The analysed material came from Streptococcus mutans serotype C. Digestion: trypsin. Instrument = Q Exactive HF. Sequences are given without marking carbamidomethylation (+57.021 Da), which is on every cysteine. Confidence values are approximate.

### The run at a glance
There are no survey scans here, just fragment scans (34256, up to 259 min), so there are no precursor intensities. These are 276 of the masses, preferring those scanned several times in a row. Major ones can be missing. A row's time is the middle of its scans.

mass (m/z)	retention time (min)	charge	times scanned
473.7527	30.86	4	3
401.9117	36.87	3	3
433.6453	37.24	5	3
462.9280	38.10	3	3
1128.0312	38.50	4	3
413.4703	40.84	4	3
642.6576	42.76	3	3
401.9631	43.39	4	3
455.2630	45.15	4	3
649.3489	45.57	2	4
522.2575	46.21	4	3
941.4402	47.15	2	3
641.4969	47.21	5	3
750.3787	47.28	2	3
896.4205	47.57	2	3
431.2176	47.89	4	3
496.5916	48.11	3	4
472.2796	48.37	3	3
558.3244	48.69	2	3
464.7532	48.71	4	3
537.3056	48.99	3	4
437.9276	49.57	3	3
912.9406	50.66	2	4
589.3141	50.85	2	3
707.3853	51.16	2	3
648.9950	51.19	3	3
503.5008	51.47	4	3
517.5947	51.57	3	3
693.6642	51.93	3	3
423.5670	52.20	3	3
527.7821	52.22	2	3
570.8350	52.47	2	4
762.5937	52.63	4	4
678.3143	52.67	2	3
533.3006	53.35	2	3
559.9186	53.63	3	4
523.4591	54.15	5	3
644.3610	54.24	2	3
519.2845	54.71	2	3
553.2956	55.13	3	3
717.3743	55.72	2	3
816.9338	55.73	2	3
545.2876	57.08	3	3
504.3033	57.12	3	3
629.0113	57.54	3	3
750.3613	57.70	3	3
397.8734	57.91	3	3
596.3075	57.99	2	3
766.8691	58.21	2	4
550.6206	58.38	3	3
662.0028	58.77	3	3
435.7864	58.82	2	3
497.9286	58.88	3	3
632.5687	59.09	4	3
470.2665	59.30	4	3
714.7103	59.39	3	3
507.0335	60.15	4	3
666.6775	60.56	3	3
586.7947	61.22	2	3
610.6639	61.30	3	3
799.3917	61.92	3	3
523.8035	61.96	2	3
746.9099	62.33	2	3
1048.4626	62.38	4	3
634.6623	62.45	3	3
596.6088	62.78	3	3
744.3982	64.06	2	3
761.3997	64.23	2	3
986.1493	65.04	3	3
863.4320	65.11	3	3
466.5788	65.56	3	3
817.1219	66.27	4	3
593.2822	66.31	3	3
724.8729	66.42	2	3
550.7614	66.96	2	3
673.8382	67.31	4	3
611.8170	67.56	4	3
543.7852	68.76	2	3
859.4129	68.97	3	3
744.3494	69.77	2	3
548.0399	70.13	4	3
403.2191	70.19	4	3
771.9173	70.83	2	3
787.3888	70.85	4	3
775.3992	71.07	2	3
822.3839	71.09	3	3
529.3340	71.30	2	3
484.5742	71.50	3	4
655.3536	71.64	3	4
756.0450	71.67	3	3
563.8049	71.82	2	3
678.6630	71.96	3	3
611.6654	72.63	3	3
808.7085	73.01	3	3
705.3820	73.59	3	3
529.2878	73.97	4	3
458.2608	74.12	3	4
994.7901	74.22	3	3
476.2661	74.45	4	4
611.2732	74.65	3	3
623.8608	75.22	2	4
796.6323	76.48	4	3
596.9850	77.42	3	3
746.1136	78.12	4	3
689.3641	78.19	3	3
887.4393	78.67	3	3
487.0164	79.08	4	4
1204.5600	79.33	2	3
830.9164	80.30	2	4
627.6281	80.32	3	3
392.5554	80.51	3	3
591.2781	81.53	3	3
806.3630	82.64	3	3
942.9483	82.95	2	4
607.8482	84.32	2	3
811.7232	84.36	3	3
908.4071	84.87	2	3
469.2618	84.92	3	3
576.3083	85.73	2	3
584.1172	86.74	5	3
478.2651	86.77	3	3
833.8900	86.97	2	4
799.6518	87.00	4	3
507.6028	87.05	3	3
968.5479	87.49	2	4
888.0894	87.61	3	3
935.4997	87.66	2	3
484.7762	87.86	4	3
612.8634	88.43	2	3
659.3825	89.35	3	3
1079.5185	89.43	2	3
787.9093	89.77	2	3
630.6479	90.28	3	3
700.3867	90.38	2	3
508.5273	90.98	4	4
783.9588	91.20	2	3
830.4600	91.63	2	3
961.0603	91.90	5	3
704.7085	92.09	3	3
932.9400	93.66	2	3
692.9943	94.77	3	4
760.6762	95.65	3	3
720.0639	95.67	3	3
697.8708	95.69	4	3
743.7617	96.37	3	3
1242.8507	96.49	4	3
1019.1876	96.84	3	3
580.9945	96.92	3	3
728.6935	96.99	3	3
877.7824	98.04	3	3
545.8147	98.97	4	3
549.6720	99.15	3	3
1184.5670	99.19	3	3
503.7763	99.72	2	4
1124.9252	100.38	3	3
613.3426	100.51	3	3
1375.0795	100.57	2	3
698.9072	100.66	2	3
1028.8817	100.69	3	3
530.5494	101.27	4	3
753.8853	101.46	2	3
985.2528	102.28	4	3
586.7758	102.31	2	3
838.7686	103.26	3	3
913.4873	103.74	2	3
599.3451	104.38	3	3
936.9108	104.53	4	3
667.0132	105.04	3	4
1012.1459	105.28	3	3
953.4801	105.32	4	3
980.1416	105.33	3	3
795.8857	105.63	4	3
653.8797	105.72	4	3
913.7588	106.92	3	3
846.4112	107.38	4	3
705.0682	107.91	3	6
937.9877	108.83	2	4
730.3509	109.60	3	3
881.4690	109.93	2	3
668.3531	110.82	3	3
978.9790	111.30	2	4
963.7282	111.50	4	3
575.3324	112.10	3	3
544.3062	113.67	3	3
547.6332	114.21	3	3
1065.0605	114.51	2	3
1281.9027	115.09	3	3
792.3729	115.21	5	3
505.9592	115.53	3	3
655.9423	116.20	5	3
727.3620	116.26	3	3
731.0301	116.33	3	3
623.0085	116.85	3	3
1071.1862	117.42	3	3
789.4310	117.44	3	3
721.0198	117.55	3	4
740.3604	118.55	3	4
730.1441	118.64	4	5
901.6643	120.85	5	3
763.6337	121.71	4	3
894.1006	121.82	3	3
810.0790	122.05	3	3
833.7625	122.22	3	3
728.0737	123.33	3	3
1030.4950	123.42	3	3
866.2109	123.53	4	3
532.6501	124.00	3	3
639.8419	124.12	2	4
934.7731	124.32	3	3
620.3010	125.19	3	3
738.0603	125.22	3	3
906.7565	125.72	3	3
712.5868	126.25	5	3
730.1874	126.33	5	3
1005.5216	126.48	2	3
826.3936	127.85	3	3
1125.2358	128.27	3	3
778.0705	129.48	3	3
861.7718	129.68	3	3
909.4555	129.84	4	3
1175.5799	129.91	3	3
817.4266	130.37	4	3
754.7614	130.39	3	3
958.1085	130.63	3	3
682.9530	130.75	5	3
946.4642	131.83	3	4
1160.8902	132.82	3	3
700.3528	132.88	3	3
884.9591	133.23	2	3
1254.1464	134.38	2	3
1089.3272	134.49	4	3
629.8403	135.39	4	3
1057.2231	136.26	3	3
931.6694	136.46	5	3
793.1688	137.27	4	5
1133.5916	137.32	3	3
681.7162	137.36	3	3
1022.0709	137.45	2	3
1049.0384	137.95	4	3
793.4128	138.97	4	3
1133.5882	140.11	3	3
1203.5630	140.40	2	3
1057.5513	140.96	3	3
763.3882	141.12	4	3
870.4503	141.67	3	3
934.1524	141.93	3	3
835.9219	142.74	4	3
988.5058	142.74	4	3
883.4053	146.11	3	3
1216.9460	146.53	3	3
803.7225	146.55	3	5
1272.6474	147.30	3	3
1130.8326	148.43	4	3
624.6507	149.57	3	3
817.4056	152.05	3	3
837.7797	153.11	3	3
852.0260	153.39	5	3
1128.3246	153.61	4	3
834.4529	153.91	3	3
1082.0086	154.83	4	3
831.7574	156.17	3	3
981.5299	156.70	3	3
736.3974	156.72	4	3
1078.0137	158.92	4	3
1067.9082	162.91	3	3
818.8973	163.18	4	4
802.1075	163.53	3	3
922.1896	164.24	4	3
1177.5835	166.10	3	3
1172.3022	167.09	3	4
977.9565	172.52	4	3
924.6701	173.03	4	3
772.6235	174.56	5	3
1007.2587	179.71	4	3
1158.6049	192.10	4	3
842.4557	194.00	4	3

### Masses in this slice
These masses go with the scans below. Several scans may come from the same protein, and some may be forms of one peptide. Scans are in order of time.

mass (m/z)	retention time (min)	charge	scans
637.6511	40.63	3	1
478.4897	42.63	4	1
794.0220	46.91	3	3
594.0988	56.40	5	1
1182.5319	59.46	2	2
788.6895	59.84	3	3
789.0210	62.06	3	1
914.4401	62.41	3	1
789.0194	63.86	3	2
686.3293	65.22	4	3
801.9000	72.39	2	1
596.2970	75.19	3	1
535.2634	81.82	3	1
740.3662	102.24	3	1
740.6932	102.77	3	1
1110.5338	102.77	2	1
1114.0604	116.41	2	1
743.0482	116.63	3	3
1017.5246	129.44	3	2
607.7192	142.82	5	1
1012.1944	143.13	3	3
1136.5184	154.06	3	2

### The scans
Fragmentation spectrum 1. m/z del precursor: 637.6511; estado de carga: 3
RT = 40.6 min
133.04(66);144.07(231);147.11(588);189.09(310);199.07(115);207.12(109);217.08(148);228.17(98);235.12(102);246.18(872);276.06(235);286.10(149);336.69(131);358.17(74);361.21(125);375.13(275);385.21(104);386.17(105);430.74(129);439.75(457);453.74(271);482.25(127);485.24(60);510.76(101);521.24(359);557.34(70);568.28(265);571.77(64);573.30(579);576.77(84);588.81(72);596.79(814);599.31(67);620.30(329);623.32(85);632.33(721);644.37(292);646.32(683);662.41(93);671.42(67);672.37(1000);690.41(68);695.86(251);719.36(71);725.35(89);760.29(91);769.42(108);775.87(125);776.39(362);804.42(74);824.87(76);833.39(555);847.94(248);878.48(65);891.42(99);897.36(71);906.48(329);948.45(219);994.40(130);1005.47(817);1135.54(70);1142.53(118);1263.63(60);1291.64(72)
Fragment matches:
133.04  imm C(cam)
147.11  y1
189.09  a2
199.07  b2-H2O
207.12  internal-PH-CO
217.08  b2
228.17  y2-H2O
235.12  internal-PH
246.18  y2
276.06  internal-CD
286.10  b3-H2O
336.69  b6(2+)
361.21  y3
375.13  internal-VCD
385.21  b7(2+)
453.74  b8(2+)
482.25  b9(2+)
510.76  b10(2+)
521.24  y4
568.28  b11(2+)
571.77  y11(2+)
573.30  b5
596.79  b12(2+)
599.31  y17(3+)
620.30  y5
644.37  a6
646.32  b13(2+)
672.37  b6
695.86  b14(2+)
769.42  b7
775.87  b15(2+)
776.39  y7
804.42  y15(2+)
824.87  b16-NH3(2+)
833.39  b16(2+)
847.94  y16(2+)
878.48  a8
891.42  y8
906.48  b8
948.45  y9
1005.47  y10
1135.54  b11
1142.53  y11
1291.64  b13
Potential peptides:
1. DTSLRVPHGGDGVVCDVK [0.99]
Source protein: DNA-directed RNA polymerase subunit beta (rpoB, Q8DS46)

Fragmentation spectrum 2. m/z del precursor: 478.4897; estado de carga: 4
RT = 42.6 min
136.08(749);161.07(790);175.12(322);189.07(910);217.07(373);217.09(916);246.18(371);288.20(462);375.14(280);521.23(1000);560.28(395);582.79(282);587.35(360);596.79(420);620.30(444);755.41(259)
The same neutral mass as scan 1, in a different charge state, but 2 min later. The peaks in common include that scan's b12(2+), y2, y4 and y5.
Fragment matches:
246.18  y2
375.14  internal-VCD
521.23  y4
596.79  b12(2+)
620.30  y5
Potential peptides:
1. DTSLRVPHGGDGVVCDVK [0.60]
Source protein: DNA-directed RNA polymerase subunit beta (rpoB, Q8DS46), if the peptide is right

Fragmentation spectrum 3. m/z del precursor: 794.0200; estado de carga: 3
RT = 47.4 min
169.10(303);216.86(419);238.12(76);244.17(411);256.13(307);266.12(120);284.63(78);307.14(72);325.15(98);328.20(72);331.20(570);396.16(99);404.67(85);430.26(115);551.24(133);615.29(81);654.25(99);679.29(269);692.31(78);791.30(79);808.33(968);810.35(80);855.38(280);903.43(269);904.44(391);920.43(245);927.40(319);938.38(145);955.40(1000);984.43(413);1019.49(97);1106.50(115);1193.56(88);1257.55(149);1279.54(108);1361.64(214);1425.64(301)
Fragment matches:
169.10  internal-PA
238.12  internal-PAS-H2O
244.17  y2
256.13  internal-PAS
266.12  b2
331.20  y3
396.16  b7-NH3(2+)
404.67  b7(2+)
430.26  y4
551.24  b5
679.29  b6
692.31  y6
791.30  b7-NH3
808.33  b7
855.38  y7
920.43  y8-CH4SO
927.40  a8
938.38  b8-NH3
955.40  b8
984.43  y8
1193.56  y11-CH4SO
1257.55  y11
1279.54  b12-H2O
1425.64  y13
Potential peptides:
1. HQGNNQEFPASSVEYM(ox)DVSPK [0.99]
Source protein: DNA-directed RNA polymerase subunit beta (rpoB, Q8DS46)

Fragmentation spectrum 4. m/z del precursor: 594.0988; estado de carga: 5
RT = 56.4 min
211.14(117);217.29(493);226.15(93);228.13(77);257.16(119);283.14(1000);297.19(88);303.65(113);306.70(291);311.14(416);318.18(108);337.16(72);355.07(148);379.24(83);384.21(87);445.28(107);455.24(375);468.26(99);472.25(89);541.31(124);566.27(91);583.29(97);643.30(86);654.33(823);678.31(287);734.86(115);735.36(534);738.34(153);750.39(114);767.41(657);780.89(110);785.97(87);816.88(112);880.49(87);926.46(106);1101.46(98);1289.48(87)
Fragment matches:
226.15  b2
297.19  b3
318.18  y3
337.16  internal-AQH
384.21  y7(2+)
455.24  y4
541.31  b5
566.27  y5-NH3
583.29  y5
654.33  y6
750.39  y7-NH3
767.41  y7
780.89  y16(2+)
880.49  y8
926.46  y18(2+)
Potential peptides:
1. PKAPFVGTGMEYQAAHDSGAAIIAQHNGK [0.90]
Source protein: DNA-directed RNA polymerase subunit beta (rpoB, Q8DS46)

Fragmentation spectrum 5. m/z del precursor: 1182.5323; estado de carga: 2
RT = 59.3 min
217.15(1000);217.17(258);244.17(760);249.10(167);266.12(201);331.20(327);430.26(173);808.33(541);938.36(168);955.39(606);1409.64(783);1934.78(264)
Against scan 3, the neutral mass is about 15.99 Da lighter. Recurring here: that scan's b2, b7, b8, y2, y3 and y4. Shifted by that mass: scan 3's y13 to 1409.64.
Fragment matches:
244.17  y2
249.10  b2-NH3
266.12  b2
331.20  y3
430.26  y4
808.33  b7
938.36  b8-NH3
955.39  b8
1409.64  y13
1934.78  b17
Potential peptides:
1. HQGNNQEFPASSVEYMDVSPK [0.90]
Source protein: DNA-directed RNA polymerase subunit beta (rpoB, Q8DS46)

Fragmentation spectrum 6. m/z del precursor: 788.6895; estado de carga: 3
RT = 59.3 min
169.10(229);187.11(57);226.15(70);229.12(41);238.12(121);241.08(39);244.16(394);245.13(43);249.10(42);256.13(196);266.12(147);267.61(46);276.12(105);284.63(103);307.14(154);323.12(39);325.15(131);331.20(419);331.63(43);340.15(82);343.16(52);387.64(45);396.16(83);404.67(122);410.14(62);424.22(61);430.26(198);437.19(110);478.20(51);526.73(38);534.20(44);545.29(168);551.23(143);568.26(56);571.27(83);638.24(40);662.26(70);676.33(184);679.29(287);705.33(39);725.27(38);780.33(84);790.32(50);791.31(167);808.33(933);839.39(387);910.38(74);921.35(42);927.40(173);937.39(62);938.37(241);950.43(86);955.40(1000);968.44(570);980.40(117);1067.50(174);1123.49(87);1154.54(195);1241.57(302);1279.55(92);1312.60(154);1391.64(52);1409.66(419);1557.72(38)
The same neutral mass as scan 5, at another charge and at about the same time. Shared peaks include that scan's b2, b7, b8, y2, y3, y4 and y13.
Fragment matches:
169.10  internal-PA
187.11  internal-SV
226.15  y2-H2O
229.12  internal-VE
238.12  internal-PAS-H2O
244.16  y2
245.13  internal-FP
249.10  b2-NH3
256.13  internal-PAS
266.12  b2
267.61  b5-NH3(2+)
276.12  b5(2+)
331.20  y3
331.63  b6-NH3(2+)
340.15  b6(2+)
343.16  internal-PASS
396.16  b7-NH3(2+)
404.67  b7(2+)
410.14  internal-YMD
430.26  y4
437.19  b4
478.20  b8(2+)
526.73  b9(2+)
534.20  b5-NH3
545.29  y5
551.23  b5
571.27  internal-PASSVE
662.26  b6-NH3
676.33  y6
679.29  b6
705.33  y13(2+)
780.33  a7
790.32  b7-H2O
791.31  b7-NH3
808.33  b7
839.39  y7
927.40  a8
937.39  b8-H2O
938.37  b8-NH3
950.43  y8-H2O
955.40  b8
968.44  y8
1067.50  y9
1123.49  b10
1154.54  y10
1241.57  y11
1279.55  b12-H2O
1312.60  y12
1391.64  y13-H2O
1409.66  y13
Potential peptides:
1. HQGNNQEFPASSVEYMDVSPK [0.99]
Source protein: DNA-directed RNA polymerase subunit beta (rpoB, Q8DS46)

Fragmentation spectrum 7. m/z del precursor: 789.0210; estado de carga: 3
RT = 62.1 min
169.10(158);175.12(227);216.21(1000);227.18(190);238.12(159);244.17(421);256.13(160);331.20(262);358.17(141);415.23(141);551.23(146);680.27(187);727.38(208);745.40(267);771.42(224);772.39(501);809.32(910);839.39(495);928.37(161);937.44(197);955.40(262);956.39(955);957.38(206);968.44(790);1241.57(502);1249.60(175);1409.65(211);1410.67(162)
Compared with scan 5, this peptide measures about 0.99 Da heavier. Recurring here: scan 5's y2, y3 and y13. Moved by the same mass: that scan's b7 to 809.32, b8 to 956.39.
Fragment matches:
169.10  internal-PA
238.12  internal-PAS-H2O
244.17  y2
256.13  internal-PAS
331.20  y3
551.23  b5
680.27  b6
809.32  b7
839.39  y7
956.39  b8
968.44  y8
1241.57  y11
1409.65  y13
Potential peptides:
1. HQGNNQ(deam)EFPASSVEYMDVSPK [0.65]
2. HQGN(deam)NQEFPASSVEYMDVSPK [0.10]
3. HQGNN(deam)QEFPASSVEYMDVSPK [0.10]
4. HQ(deam)GNNQEFPASSVEYMDVSPK [0.05]
Source protein: DNA-directed RNA polymerase subunit beta (rpoB, Q8DS46)

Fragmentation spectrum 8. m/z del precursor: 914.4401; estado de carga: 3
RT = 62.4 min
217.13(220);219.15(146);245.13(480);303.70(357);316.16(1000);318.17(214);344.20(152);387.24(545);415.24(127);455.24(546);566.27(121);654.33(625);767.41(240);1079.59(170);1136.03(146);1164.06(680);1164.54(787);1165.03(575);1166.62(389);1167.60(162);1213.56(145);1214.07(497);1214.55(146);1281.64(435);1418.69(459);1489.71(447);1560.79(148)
Against scan 4, this peptide measures about 225.16 Da lighter. Shared peaks include that scan's y3, y4, y6 and y7. Moved by the same mass: that scan's b5 to 316.16 (b3 here).
Fragment matches:
217.13  internal-PF-CO
245.13  internal-PF
316.16  b3
318.17  y3
344.20  internal-PFV
387.24  a4
415.24  b4
455.24  y4
566.27  y5-NH3
654.33  y6
767.41  y7
1079.59  y11
1164.06  y23(2+)
1166.62  y12
1213.56  y24(2+)
1281.64  y13
1418.69  y14
1489.71  y15
1560.79  y16
Potential peptides:
1. APFVGTGMEYQAAHDSGAAIIAQHNGK [0.90]
Source protein: DNA-directed RNA polymerase subunit beta (rpoB, Q8DS46)

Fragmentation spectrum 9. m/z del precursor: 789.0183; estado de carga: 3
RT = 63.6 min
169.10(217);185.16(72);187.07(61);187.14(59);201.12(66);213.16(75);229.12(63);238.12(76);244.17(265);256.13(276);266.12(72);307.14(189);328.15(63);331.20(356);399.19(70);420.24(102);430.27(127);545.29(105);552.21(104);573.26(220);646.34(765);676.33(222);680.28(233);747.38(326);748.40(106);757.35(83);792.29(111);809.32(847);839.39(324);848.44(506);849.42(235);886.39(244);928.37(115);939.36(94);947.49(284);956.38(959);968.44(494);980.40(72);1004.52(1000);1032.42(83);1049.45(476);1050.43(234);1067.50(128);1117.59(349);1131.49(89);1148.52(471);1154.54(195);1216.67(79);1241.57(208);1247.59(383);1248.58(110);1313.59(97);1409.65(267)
Fragment matches:
238.12  internal-PAS-H2O
244.17  y2
256.13  internal-PAS
266.12  b2
331.20  y3
399.19  internal-DVSP
430.27  y4
545.29  y5
552.21  b5
676.33  y6
680.28  b6
792.29  b7-NH3
809.32  b7
839.39  y7
939.36  b8-NH3
956.38  b8
968.44  y8
1067.50  y9
1154.54  y10
1241.57  y11
1409.65  y13
Potential peptides:
1. HQGNN(deam)QEFPASSVEYMDVSPK [0.50]
2. HQGN(deam)NQEFPASSVEYMDVSPK [0.45]
Source protein: DNA-directed RNA polymerase subunit beta (rpoB, Q8DS46)

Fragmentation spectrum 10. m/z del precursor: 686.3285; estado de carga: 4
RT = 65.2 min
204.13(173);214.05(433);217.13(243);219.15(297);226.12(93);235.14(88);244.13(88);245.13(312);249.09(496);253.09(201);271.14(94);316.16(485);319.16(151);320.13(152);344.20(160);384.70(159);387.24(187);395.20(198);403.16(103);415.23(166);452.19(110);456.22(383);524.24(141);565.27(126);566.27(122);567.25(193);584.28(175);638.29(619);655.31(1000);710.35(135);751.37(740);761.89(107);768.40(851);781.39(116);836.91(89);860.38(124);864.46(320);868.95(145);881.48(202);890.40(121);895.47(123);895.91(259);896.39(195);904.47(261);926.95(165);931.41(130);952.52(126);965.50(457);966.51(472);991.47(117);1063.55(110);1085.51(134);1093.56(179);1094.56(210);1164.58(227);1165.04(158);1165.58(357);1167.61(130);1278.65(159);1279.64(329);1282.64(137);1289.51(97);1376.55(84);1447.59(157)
Compared with scan 8, this peptide measures about 0.99 Da heavier. The peaks in common include that scan's b3 and b4. Shifted by that mass: that scan's y3 to 319.16, y4 to 456.22, y6 to 655.31, y7 to 768.40, y12 to 1167.61.
Fragment matches:
204.13  y2
217.13  internal-PF-CO
245.13  internal-PF
253.09  internal-HD
271.14  internal-QAA
316.16  b3
319.16  y3
344.20  internal-PFV
384.70  y7(2+)
387.24  a4
415.23  b4
452.19  internal-AQHN(deam)
456.22  y4
567.25  y5-NH3
584.28  y5
638.29  y6-NH3
655.31  y6
710.35  y14(2+)
751.37  y7-NH3
768.40  y7
781.39  y16(2+)
836.91  y17-NH3(2+)
860.38  b17(2+)
864.46  y8-NH3
881.48  y8
890.40  b9
926.95  y18(2+)
931.41  b19(2+)
952.52  y9
991.47  y19(2+)
1063.55  y11-NH3
1085.51  y21(2+)
1167.61  y12
1282.64  y13
Potential peptides:
1. APFVGTGMEYQAAHDSGAAIIAQHN(deam)GK [0.98]
Source protein: DNA-directed RNA polymerase subunit beta (rpoB, Q8DS46)

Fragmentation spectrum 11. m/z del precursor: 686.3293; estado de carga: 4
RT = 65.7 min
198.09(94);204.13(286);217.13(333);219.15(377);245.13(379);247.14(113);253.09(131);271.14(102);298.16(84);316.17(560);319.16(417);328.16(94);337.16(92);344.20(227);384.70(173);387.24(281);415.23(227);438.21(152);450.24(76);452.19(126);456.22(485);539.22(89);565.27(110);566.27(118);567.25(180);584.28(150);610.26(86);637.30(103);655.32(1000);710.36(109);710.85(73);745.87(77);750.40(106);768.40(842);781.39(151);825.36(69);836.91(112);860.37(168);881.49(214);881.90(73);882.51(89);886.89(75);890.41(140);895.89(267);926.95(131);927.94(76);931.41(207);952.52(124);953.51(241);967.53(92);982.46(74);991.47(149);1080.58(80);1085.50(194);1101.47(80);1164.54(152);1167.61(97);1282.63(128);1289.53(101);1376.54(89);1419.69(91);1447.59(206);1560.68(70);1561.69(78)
The same precursor as scan 10. Shared peaks include scan 10's y9, y12, y13, y14(2+), y16(2+), y18(2+), y19(2+) and y21(2+).
Fragment matches:
204.13  y2
217.13  internal-PF-CO
219.15  internal-FV-CO
245.13  internal-PF
247.14  internal-FV
253.09  internal-HD
271.14  internal-QAA
298.16  b3-H2O
316.17  b3
319.16  y3
328.16  y6(2+)
337.16  internal-AQH
344.20  internal-PFV
384.70  y7(2+)
387.24  a4
415.23  b4
438.21  y4-H2O
450.24  internal-IAQH
452.19  internal-AQHN(deam)
456.22  y4
567.25  y5-NH3
584.28  y5
655.32  y6
710.36  y14(2+)
745.87  y15(2+)
768.40  y7
781.39  y16(2+)
836.91  y17-NH3(2+)
860.37  b17(2+)
881.49  y8
886.89  b18-H2O(2+)
890.41  b9
895.89  b18(2+)
926.95  y18(2+)
931.41  b19(2+)
952.52  y9
982.46  y19-H2O(2+)
991.47  y19(2+)
1080.58  y11
1085.50  y21(2+)
1164.54  y23(2+)
1167.61  y12
1282.63  y13
1419.69  y14
Potential peptides:
1. APFVGTGMEYQAAHDSGAAIIAQHN(deam)GK [0.98]
Source protein: DNA-directed RNA polymerase subunit beta (rpoB, Q8DS46)

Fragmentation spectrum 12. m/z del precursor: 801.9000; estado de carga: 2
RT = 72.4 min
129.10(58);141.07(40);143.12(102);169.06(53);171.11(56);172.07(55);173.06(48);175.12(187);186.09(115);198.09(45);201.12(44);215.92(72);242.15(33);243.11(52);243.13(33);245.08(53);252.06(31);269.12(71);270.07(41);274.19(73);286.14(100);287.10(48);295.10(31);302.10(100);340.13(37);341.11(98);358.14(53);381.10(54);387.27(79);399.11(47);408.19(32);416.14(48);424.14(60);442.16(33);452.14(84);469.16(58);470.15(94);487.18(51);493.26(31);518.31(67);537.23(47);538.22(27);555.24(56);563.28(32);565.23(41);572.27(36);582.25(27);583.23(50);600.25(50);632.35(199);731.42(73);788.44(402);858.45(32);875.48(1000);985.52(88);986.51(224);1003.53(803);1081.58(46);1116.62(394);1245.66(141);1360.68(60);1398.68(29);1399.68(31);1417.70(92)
Fragment matches:
169.06  b2-NH3
172.07  internal-NG
173.06  internal-GD
175.12  y1
186.09  b2
242.15  internal-LQ
243.11  b3
243.13  internal-EL
245.08  internal-DE
274.19  y2
287.10  internal-NGD
302.10  internal-GDE
340.13  b4-H2O
341.11  b4-NH3
358.14  b4
387.27  y3
416.14  internal-NGDE
469.16  b5-H2O
470.15  b5-NH3
487.18  b5
518.31  y4
582.25  b6-H2O
583.23  b6-NH3
632.35  y5
731.42  y6
788.44  y7
858.45  y8-NH3
875.48  y8
985.52  y9-H2O
986.51  y9-NH3
1003.53  y9
1116.62  y10
1245.66  y11
1360.68  y12
1417.70  y13
Potential peptides:
1. ANGDELQSGVNMLVR [0.99]
Source protein: DNA-directed RNA polymerase subunit beta (rpoB, Q8DS46)

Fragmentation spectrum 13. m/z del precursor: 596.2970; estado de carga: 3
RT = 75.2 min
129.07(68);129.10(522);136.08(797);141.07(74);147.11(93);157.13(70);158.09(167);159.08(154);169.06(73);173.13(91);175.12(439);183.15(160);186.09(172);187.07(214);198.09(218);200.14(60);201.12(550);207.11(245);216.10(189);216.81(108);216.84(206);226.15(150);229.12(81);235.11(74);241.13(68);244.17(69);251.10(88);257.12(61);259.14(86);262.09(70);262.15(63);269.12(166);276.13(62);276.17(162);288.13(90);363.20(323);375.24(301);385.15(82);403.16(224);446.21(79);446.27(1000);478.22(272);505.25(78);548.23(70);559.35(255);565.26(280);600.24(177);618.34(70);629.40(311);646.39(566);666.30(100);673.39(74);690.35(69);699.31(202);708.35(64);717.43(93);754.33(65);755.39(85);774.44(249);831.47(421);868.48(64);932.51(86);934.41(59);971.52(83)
Fragment matches:
158.09  y1-NH3
159.08  a2
169.06  b2-H2O
175.12  y1
186.09  internal-GGA
187.07  b2
198.09  internal-GTG-H2O
216.10  internal-GTG
259.14  y2-NH3
276.17  y2
375.24  y3
403.16  b4-H2O
446.27  y4
559.35  y5
646.39  y6
717.43  y7
774.44  y8
831.47  y9
932.51  y10
971.52  y11-H2O
Potential peptides:
1. EGFSFQTGTGGASLAVTR isolated at M+1 [0.90]
Source protein: Citrate lyase alpha chain (cilA, Q8DUC1)

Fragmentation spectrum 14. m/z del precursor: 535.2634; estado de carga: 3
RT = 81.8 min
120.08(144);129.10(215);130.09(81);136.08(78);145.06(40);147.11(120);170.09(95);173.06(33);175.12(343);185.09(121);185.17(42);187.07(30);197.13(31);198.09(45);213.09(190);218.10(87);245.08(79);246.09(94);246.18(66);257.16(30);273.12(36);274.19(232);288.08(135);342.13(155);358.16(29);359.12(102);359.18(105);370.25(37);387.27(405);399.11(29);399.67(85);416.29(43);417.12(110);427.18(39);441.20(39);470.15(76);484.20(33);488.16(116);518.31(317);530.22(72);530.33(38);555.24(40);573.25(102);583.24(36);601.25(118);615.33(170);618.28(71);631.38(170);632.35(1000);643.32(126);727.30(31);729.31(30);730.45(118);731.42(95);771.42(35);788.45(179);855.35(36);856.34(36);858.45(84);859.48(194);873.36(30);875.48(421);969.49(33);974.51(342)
Against scan 12, the neutral mass is about 0.98 Da heavier. Shared peaks include scan 12's y1, y2, y3, y4, y5, y6, y7 and y8. Shifted by that mass: scan 12's b2 to 187.07, b4 to 359.12, b5 to 488.16.
Fragment matches:
145.06  internal-SG
173.06  internal-N(deam)G
175.12  y1
187.07  b2
218.10  internal-NM-CO
245.08  internal-DE
246.09  internal-NM
257.16  y2-NH3
273.12  internal-QSG
274.19  y2
288.08  internal-N(deam)GD
359.12  b4
359.18  internal-NML
370.25  y3-NH3
387.27  y3
417.12  internal-N(deam)GDE
470.15  b5-H2O
488.16  b5
518.31  y4
573.25  a6
583.24  b6-H2O
601.25  b6
615.33  y5-NH3
632.35  y5
729.31  b7
731.42  y6
771.42  y7-NH3
788.45  y7
855.35  b9-H2O
858.45  y8-NH3
873.36  b9
875.48  y8
Potential peptides:
1. AN(deam)GDELQSGVNMLVR [0.98]
Source protein: DNA-directed RNA polymerase subunit beta (rpoB, Q8DS46)

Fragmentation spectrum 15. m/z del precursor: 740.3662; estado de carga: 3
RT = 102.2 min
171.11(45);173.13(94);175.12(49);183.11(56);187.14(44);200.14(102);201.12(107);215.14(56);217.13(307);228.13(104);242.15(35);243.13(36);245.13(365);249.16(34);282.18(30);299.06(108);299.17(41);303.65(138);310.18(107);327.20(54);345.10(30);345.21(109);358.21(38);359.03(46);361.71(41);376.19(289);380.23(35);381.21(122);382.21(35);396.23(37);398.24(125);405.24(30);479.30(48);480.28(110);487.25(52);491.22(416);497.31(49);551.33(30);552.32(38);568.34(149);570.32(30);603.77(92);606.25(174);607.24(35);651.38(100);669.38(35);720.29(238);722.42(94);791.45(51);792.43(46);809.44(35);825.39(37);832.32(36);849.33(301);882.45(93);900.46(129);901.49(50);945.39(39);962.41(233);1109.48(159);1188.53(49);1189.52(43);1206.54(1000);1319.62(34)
Fragment matches:
171.11  internal-VA
175.12  y1
200.14  a2
215.14  internal-LE-CO
217.13  internal-PF-CO
228.13  b2
242.15  internal-AVA
243.13  internal-LE
245.13  internal-PF
310.18  b3-NH3
327.20  b3
345.10  internal-NDD
358.21  internal-IPF
376.19  y3
380.23  b4-H2O
381.21  b4-NH3
398.24  b4
479.30  b5-H2O
480.28  b5-NH3
487.25  internal-PFLE
491.22  y4
497.31  b5
568.34  b6
603.77  y10(2+)
606.25  y5
651.38  b7-H2O
720.29  y6
722.42  b8-H2O
849.33  y7
882.45  b9-H2O
900.46  b9
945.39  y8-NH3
962.41  y8
1109.48  y9
1188.53  y10-H2O
1189.52  y10-NH3
1206.54  y10
1319.62  y11
Potential peptides:
1. QVVAVATACIPFLENDDSNR [0.99]
Source protein: DNA-directed RNA polymerase subunit beta (rpoB, Q8DS46)

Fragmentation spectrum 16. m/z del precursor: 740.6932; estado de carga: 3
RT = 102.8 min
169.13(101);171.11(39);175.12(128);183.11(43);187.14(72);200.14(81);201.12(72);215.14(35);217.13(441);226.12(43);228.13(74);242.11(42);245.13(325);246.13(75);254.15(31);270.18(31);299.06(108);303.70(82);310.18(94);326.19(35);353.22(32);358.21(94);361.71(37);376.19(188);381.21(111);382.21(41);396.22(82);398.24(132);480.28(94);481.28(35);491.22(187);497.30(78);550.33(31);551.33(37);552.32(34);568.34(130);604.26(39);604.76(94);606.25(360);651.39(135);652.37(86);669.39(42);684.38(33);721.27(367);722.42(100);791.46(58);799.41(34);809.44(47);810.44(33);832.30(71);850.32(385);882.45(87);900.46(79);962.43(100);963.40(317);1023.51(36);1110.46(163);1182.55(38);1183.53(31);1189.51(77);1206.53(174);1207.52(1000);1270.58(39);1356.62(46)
Relative to scan 15, the neutral mass is about 0.98 Da heavier. The peaks in common include scan 15's b4, b5, b6, b9, y1, y3, y4 and y5. Moved by the same mass: that scan's y6 to 721.27, y7 to 850.32, y8 to 963.40, y9 to 1110.46, y10 to 1207.52.
Fragment matches:
171.11  internal-VA
175.12  y1
200.14  a2
217.13  internal-PF-CO
228.13  b2
245.13  internal-PF
270.18  internal-VVA
310.18  b3-NH3
358.21  internal-IPF
376.19  y3
381.21  b4-NH3
398.24  b4
480.28  b5-NH3
491.22  y4
497.30  b5
550.33  b6-H2O
551.33  b6-NH3
568.34  b6
604.26  y10(2+)
606.25  y5
651.39  b7-H2O
652.37  b7-NH3
669.39  b7
721.27  y6
722.42  b8-H2O
832.30  y7-H2O
850.32  y7
882.45  b9-H2O
900.46  b9
963.40  y8
1110.46  y9
1189.51  y10-H2O
1207.52  y10
Potential peptides:
1. QVVAVATACIPFLEN(deam)DDSNR [0.99]
Source protein: DNA-directed RNA polymerase subunit beta (rpoB, Q8DS46)

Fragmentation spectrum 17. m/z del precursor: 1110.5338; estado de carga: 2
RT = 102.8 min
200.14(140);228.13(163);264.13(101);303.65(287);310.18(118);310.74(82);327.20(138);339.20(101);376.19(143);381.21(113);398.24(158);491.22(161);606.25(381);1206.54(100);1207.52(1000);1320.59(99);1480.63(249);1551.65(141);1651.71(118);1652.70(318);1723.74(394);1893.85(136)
Same neutral mass as scan 16, in a different charge state and at about the same time. The peaks in common include that scan's b2, b4, y3, y4, y5 and y10.
Fragment matches:
200.14  a2
228.13  b2
310.18  b3-NH3
327.20  b3
376.19  y3
381.21  b4-NH3
398.24  b4
491.22  y4
606.25  y5
1207.52  y10
1320.59  y11
1480.63  y12
1551.65  y13
1652.70  y14
1723.74  y15
1893.85  y17
Potential peptides:
1. QVVAVATACIPFLEN(deam)DDSNR [0.98]
Source protein: DNA-directed RNA polymerase subunit beta (rpoB, Q8DS46)

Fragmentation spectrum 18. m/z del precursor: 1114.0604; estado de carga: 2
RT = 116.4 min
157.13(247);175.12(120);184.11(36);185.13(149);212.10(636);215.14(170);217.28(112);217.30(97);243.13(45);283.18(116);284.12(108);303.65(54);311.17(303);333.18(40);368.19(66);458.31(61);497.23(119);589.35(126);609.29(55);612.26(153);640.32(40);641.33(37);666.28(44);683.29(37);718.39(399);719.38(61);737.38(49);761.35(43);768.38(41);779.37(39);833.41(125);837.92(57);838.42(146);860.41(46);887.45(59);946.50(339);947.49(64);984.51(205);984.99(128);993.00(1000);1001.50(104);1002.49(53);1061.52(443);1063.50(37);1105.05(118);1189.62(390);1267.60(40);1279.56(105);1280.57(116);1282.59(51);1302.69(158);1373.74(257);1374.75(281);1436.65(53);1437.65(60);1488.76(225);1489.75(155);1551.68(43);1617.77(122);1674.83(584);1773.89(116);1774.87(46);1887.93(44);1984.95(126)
Fragment matches:
157.13  internal-AL-CO
175.12  y1
184.11  internal-PN-CO
185.13  internal-AL
212.10  internal-PN
215.14  a2
243.13  b2
311.17  internal-PNV
368.19  internal-PNVG
458.31  y4
497.23  internal-PNVGE
589.35  y5
612.26  internal-PNVGED
718.39  y6
833.41  y7
837.92  y15(2+)
887.45  y16(2+)
946.50  y8
984.51  y18-NH3(2+)
993.00  y18(2+)
1061.52  y9
1105.05  parent-H2O(2+)
1189.62  y10
1302.69  y11
1373.74  y12
1374.75  y12 13C
1488.76  y13
1674.83  y15
1773.89  y16
1887.93  y17
Potential peptides:
1. EIPNVGEDALKDLDEMGIIR [0.90]
Source protein: DNA-directed RNA polymerase subunit beta (rpoB, Q8DS46)

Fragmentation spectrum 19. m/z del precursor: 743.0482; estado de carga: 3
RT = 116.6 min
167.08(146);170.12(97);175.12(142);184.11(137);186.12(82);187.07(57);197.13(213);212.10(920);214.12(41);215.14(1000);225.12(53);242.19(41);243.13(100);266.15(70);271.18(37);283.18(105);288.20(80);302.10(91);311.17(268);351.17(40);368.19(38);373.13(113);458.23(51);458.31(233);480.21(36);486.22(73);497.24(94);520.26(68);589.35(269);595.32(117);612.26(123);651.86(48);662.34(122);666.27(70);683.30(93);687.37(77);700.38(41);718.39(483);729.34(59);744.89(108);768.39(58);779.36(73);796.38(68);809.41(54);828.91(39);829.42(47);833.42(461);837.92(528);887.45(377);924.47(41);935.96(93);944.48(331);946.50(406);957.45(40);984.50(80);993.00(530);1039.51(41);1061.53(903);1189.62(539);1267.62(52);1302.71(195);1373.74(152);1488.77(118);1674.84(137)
Same neutral mass as scan 18, at another charge and at about the same time. The peaks in common include that scan's y10, y11, y12, y13, y15, y15(2+), y16(2+) and y18(2+).
Fragment matches:
175.12  y1
184.11  internal-PN-CO
186.12  internal-NV-CO
187.07  internal-GE
212.10  internal-PN
214.12  internal-NV
215.14  a2
225.12  b2-H2O
242.19  internal-LK
243.13  b2
271.18  y2-NH3
288.20  y2
302.10  internal-GED
311.17  internal-PNV
368.19  internal-PNVG
373.13  internal-GEDA
458.31  y4
497.24  internal-PNVGE
589.35  y5
595.32  y10(2+)
612.26  internal-PNVGED
651.86  y11(2+)
662.34  y18(3+)
687.37  y12(2+)
700.38  y6-H2O
718.39  y6
744.89  y13(2+)
809.41  y14(2+)
828.91  y15-H2O(2+)
829.42  y15-NH3(2+)
833.42  y7
837.92  y15(2+)
887.45  y16(2+)
935.96  y17-NH3(2+)
944.48  y17(2+)
946.50  y8
984.50  y18-NH3(2+)
993.00  y18(2+)
1061.53  y9
1189.62  y10
1302.71  y11
1373.74  y12
1488.77  y13
1674.84  y15
Potential peptides:
1. EIPNVGEDALKDLDEMGIIR [0.99]
Source protein: DNA-directed RNA polymerase subunit beta (rpoB, Q8DS46)

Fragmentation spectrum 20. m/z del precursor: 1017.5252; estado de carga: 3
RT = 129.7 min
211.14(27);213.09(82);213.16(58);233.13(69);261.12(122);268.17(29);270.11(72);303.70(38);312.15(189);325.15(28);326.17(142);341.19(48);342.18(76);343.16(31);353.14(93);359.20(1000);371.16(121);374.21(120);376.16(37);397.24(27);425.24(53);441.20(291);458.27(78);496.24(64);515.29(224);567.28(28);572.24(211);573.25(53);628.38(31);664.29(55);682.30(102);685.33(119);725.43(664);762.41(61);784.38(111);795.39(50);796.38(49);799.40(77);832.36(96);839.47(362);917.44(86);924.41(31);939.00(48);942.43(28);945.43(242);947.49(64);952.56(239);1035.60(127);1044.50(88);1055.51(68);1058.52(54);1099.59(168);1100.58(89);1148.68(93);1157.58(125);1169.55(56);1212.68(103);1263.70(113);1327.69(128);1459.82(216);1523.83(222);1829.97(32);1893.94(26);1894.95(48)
Fragment matches:
211.14  internal-LP
213.09  internal-PD
213.16  b2
233.13  internal-PY-CO
261.12  internal-PY
268.17  internal-PLG
270.11  internal-PDG
312.15  internal-PVD
326.17  internal-PVE
341.19  y3-H2O
342.18  y3-NH3
359.20  y3
371.16  internal-PDGT
374.21  internal-PYL
425.24  internal-VPVE
441.20  internal-PVED
458.27  y4
515.29  y5
567.28  internal-PDGTPV
572.24  internal-PVEDM
628.38  y6
725.43  y7
762.41  y14(2+)
784.38  b7
839.47  y8
947.49  y18(2+)
952.56  y9
1035.60  y10-CH4SO
1044.50  b9
1099.59  y10
1148.68  y11-CH4SO
1157.58  b10
1212.68  y11
1263.70  y12-CH4SO
1327.69  y12
1459.82  y14-CH4SO
1523.83  y14
1829.97  y18-CH4SO
1893.94  y18
1894.95  y18 13C
Potential peptides:
1. IVPVEDMPYLPDGTPVDIM(ox)LNPLGVPSR [0.99]
Source protein: DNA-directed RNA polymerase subunit beta (rpoB, Q8DS46)

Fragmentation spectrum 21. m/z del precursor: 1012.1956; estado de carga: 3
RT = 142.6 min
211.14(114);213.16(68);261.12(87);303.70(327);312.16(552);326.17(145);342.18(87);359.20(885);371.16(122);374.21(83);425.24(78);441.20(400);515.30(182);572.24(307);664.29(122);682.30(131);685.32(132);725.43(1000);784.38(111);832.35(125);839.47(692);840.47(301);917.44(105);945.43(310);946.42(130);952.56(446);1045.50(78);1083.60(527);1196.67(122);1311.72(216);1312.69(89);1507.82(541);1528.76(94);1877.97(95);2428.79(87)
Relative to scan 20, the neutral mass is about 15.99 Da lighter. The peaks in common include scan 20's b2, b7, y3, y5, y7, y8 and y9. Shifted by that mass: scan 20's y10 to 1083.60, y12 to 1311.72, y14 to 1507.82, y18 to 1877.97.
Fragment matches:
211.14  internal-LP
213.16  b2
261.12  internal-PY
312.16  internal-PVD
326.17  internal-PVE
342.18  y3-NH3
359.20  y3
371.16  internal-PDGT
374.21  internal-PYL
425.24  internal-VPVE
441.20  internal-PVED
515.30  y5
572.24  internal-PVEDM
725.43  y7
784.38  b7
839.47  y8
952.56  y9
1083.60  y10
1196.67  y11
1311.72  y12
1507.82  y14
1877.97  y18
Potential peptides:
1. IVPVEDMPYLPDGTPVDIMLNPLGVPSR [0.90]
Source protein: DNA-directed RNA polymerase subunit beta (rpoB, Q8DS46)

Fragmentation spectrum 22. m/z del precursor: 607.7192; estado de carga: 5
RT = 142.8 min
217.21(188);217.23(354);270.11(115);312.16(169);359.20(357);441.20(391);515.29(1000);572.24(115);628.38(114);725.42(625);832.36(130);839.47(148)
Same neutral mass as scan 21, in a different charge state and at about the same time. The peaks in common include that scan's y3, y5, y7 and y8.
Fragment matches:
270.11  internal-PDG
312.16  internal-PVD
359.20  y3
441.20  internal-PVED
515.29  y5
572.24  internal-PVEDM
628.38  y6
725.42  y7
839.47  y8
Potential peptides:
1. IVPVEDMPYLPDGTPVDIMLNPLGVPSR [0.60]
Source protein: DNA-directed RNA polymerase subunit beta (rpoB, Q8DS46), if the peptide is right

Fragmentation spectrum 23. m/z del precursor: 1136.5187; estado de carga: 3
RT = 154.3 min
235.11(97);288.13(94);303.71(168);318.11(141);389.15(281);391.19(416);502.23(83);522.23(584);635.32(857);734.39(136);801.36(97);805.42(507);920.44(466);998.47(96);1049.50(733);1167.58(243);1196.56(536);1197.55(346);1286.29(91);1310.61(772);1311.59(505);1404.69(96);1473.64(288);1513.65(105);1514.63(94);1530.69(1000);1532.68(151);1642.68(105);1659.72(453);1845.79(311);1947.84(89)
Fragment matches:
235.11  internal-AY
288.13  internal-TW
318.11  b3
389.15  b4
391.19  y3
502.23  b5
522.23  y4
635.32  y5
734.39  y6
801.36  b8
805.42  y7
920.44  y8
1049.50  y9
1167.58  b12
1196.56  y10
1310.61  y11
1473.64  y12
1513.65  y13-NH3
1530.69  y13
1642.68  y14-NH3
1659.72  y14
1845.79  y15
Potential peptides:
1. GEMALGQNPVVAYMTWEGYNFEDAVIMSER [0.99]
Source protein: DNA-directed RNA polymerase subunit beta (rpoB, Q8DS46)

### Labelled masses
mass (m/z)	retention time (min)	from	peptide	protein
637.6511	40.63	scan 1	DTSLRVPHGGDGVVCDVK	rpoB
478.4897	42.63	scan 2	DTSLRVPHGGDGVVCDVK (uncertain)	rpoB, if the peptide is right
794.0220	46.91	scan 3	HQGNNQEFPASSVEYM(ox)DVSPK	rpoB
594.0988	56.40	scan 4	PKAPFVGTGMEYQAAHDSGAAIIAQHNGK	rpoB
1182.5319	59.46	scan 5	HQGNNQEFPASSVEYMDVSPK	rpoB
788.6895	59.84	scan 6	HQGNNQEFPASSVEYMDVSPK	rpoB
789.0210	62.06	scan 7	HQGNNQ(deam)EFPASSVEYMDVSPK (site uncertain)	rpoB
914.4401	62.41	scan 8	APFVGTGMEYQAAHDSGAAIIAQHNGK	rpoB
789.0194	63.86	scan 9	HQGNN(deam)QEFPASSVEYMDVSPK (site uncertain)	rpoB
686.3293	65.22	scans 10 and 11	APFVGTGMEYQAAHDSGAAIIAQHN(deam)GK	rpoB
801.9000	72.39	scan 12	ANGDELQSGVNMLVR	rpoB
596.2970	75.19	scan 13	EGFSFQTGTGGASLAVTR isolated at M+1	cilA
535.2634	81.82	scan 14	AN(deam)GDELQSGVNMLVR	rpoB
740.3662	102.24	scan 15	QVVAVATACIPFLENDDSNR	rpoB
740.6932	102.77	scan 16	QVVAVATACIPFLEN(deam)DDSNR	rpoB
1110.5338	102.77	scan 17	QVVAVATACIPFLEN(deam)DDSNR	rpoB
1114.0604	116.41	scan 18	EIPNVGEDALKDLDEMGIIR	rpoB
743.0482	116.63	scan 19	EIPNVGEDALKDLDEMGIIR	rpoB
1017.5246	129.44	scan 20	IVPVEDMPYLPDGTPVDIM(ox)LNPLGVPSR	rpoB
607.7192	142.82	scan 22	IVPVEDMPYLPDGTPVDIMLNPLGVPSR (uncertain)	rpoB, if the peptide is right
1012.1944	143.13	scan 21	IVPVEDMPYLPDGTPVDIMLNPLGVPSR	rpoB
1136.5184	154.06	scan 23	GEMALGQNPVVAYMTWEGYNFEDAVIMSER	rpoB

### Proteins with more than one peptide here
- Scans 1, 3, 4, 5, 6, 7, 8, 9, 10, 11, 12, 14, 15, 16, 17, 18, 19, 20, 21 and 23: 9 peptides of DNA-directed RNA polymerase subunit beta (rpoB, Q8DS46). These scans cover residues 600-640, 657-685, 747-776, 808-827, 870-887, 892-906 and 934-961 of its 1187 residues. Scans 2 and 22 may belong here too.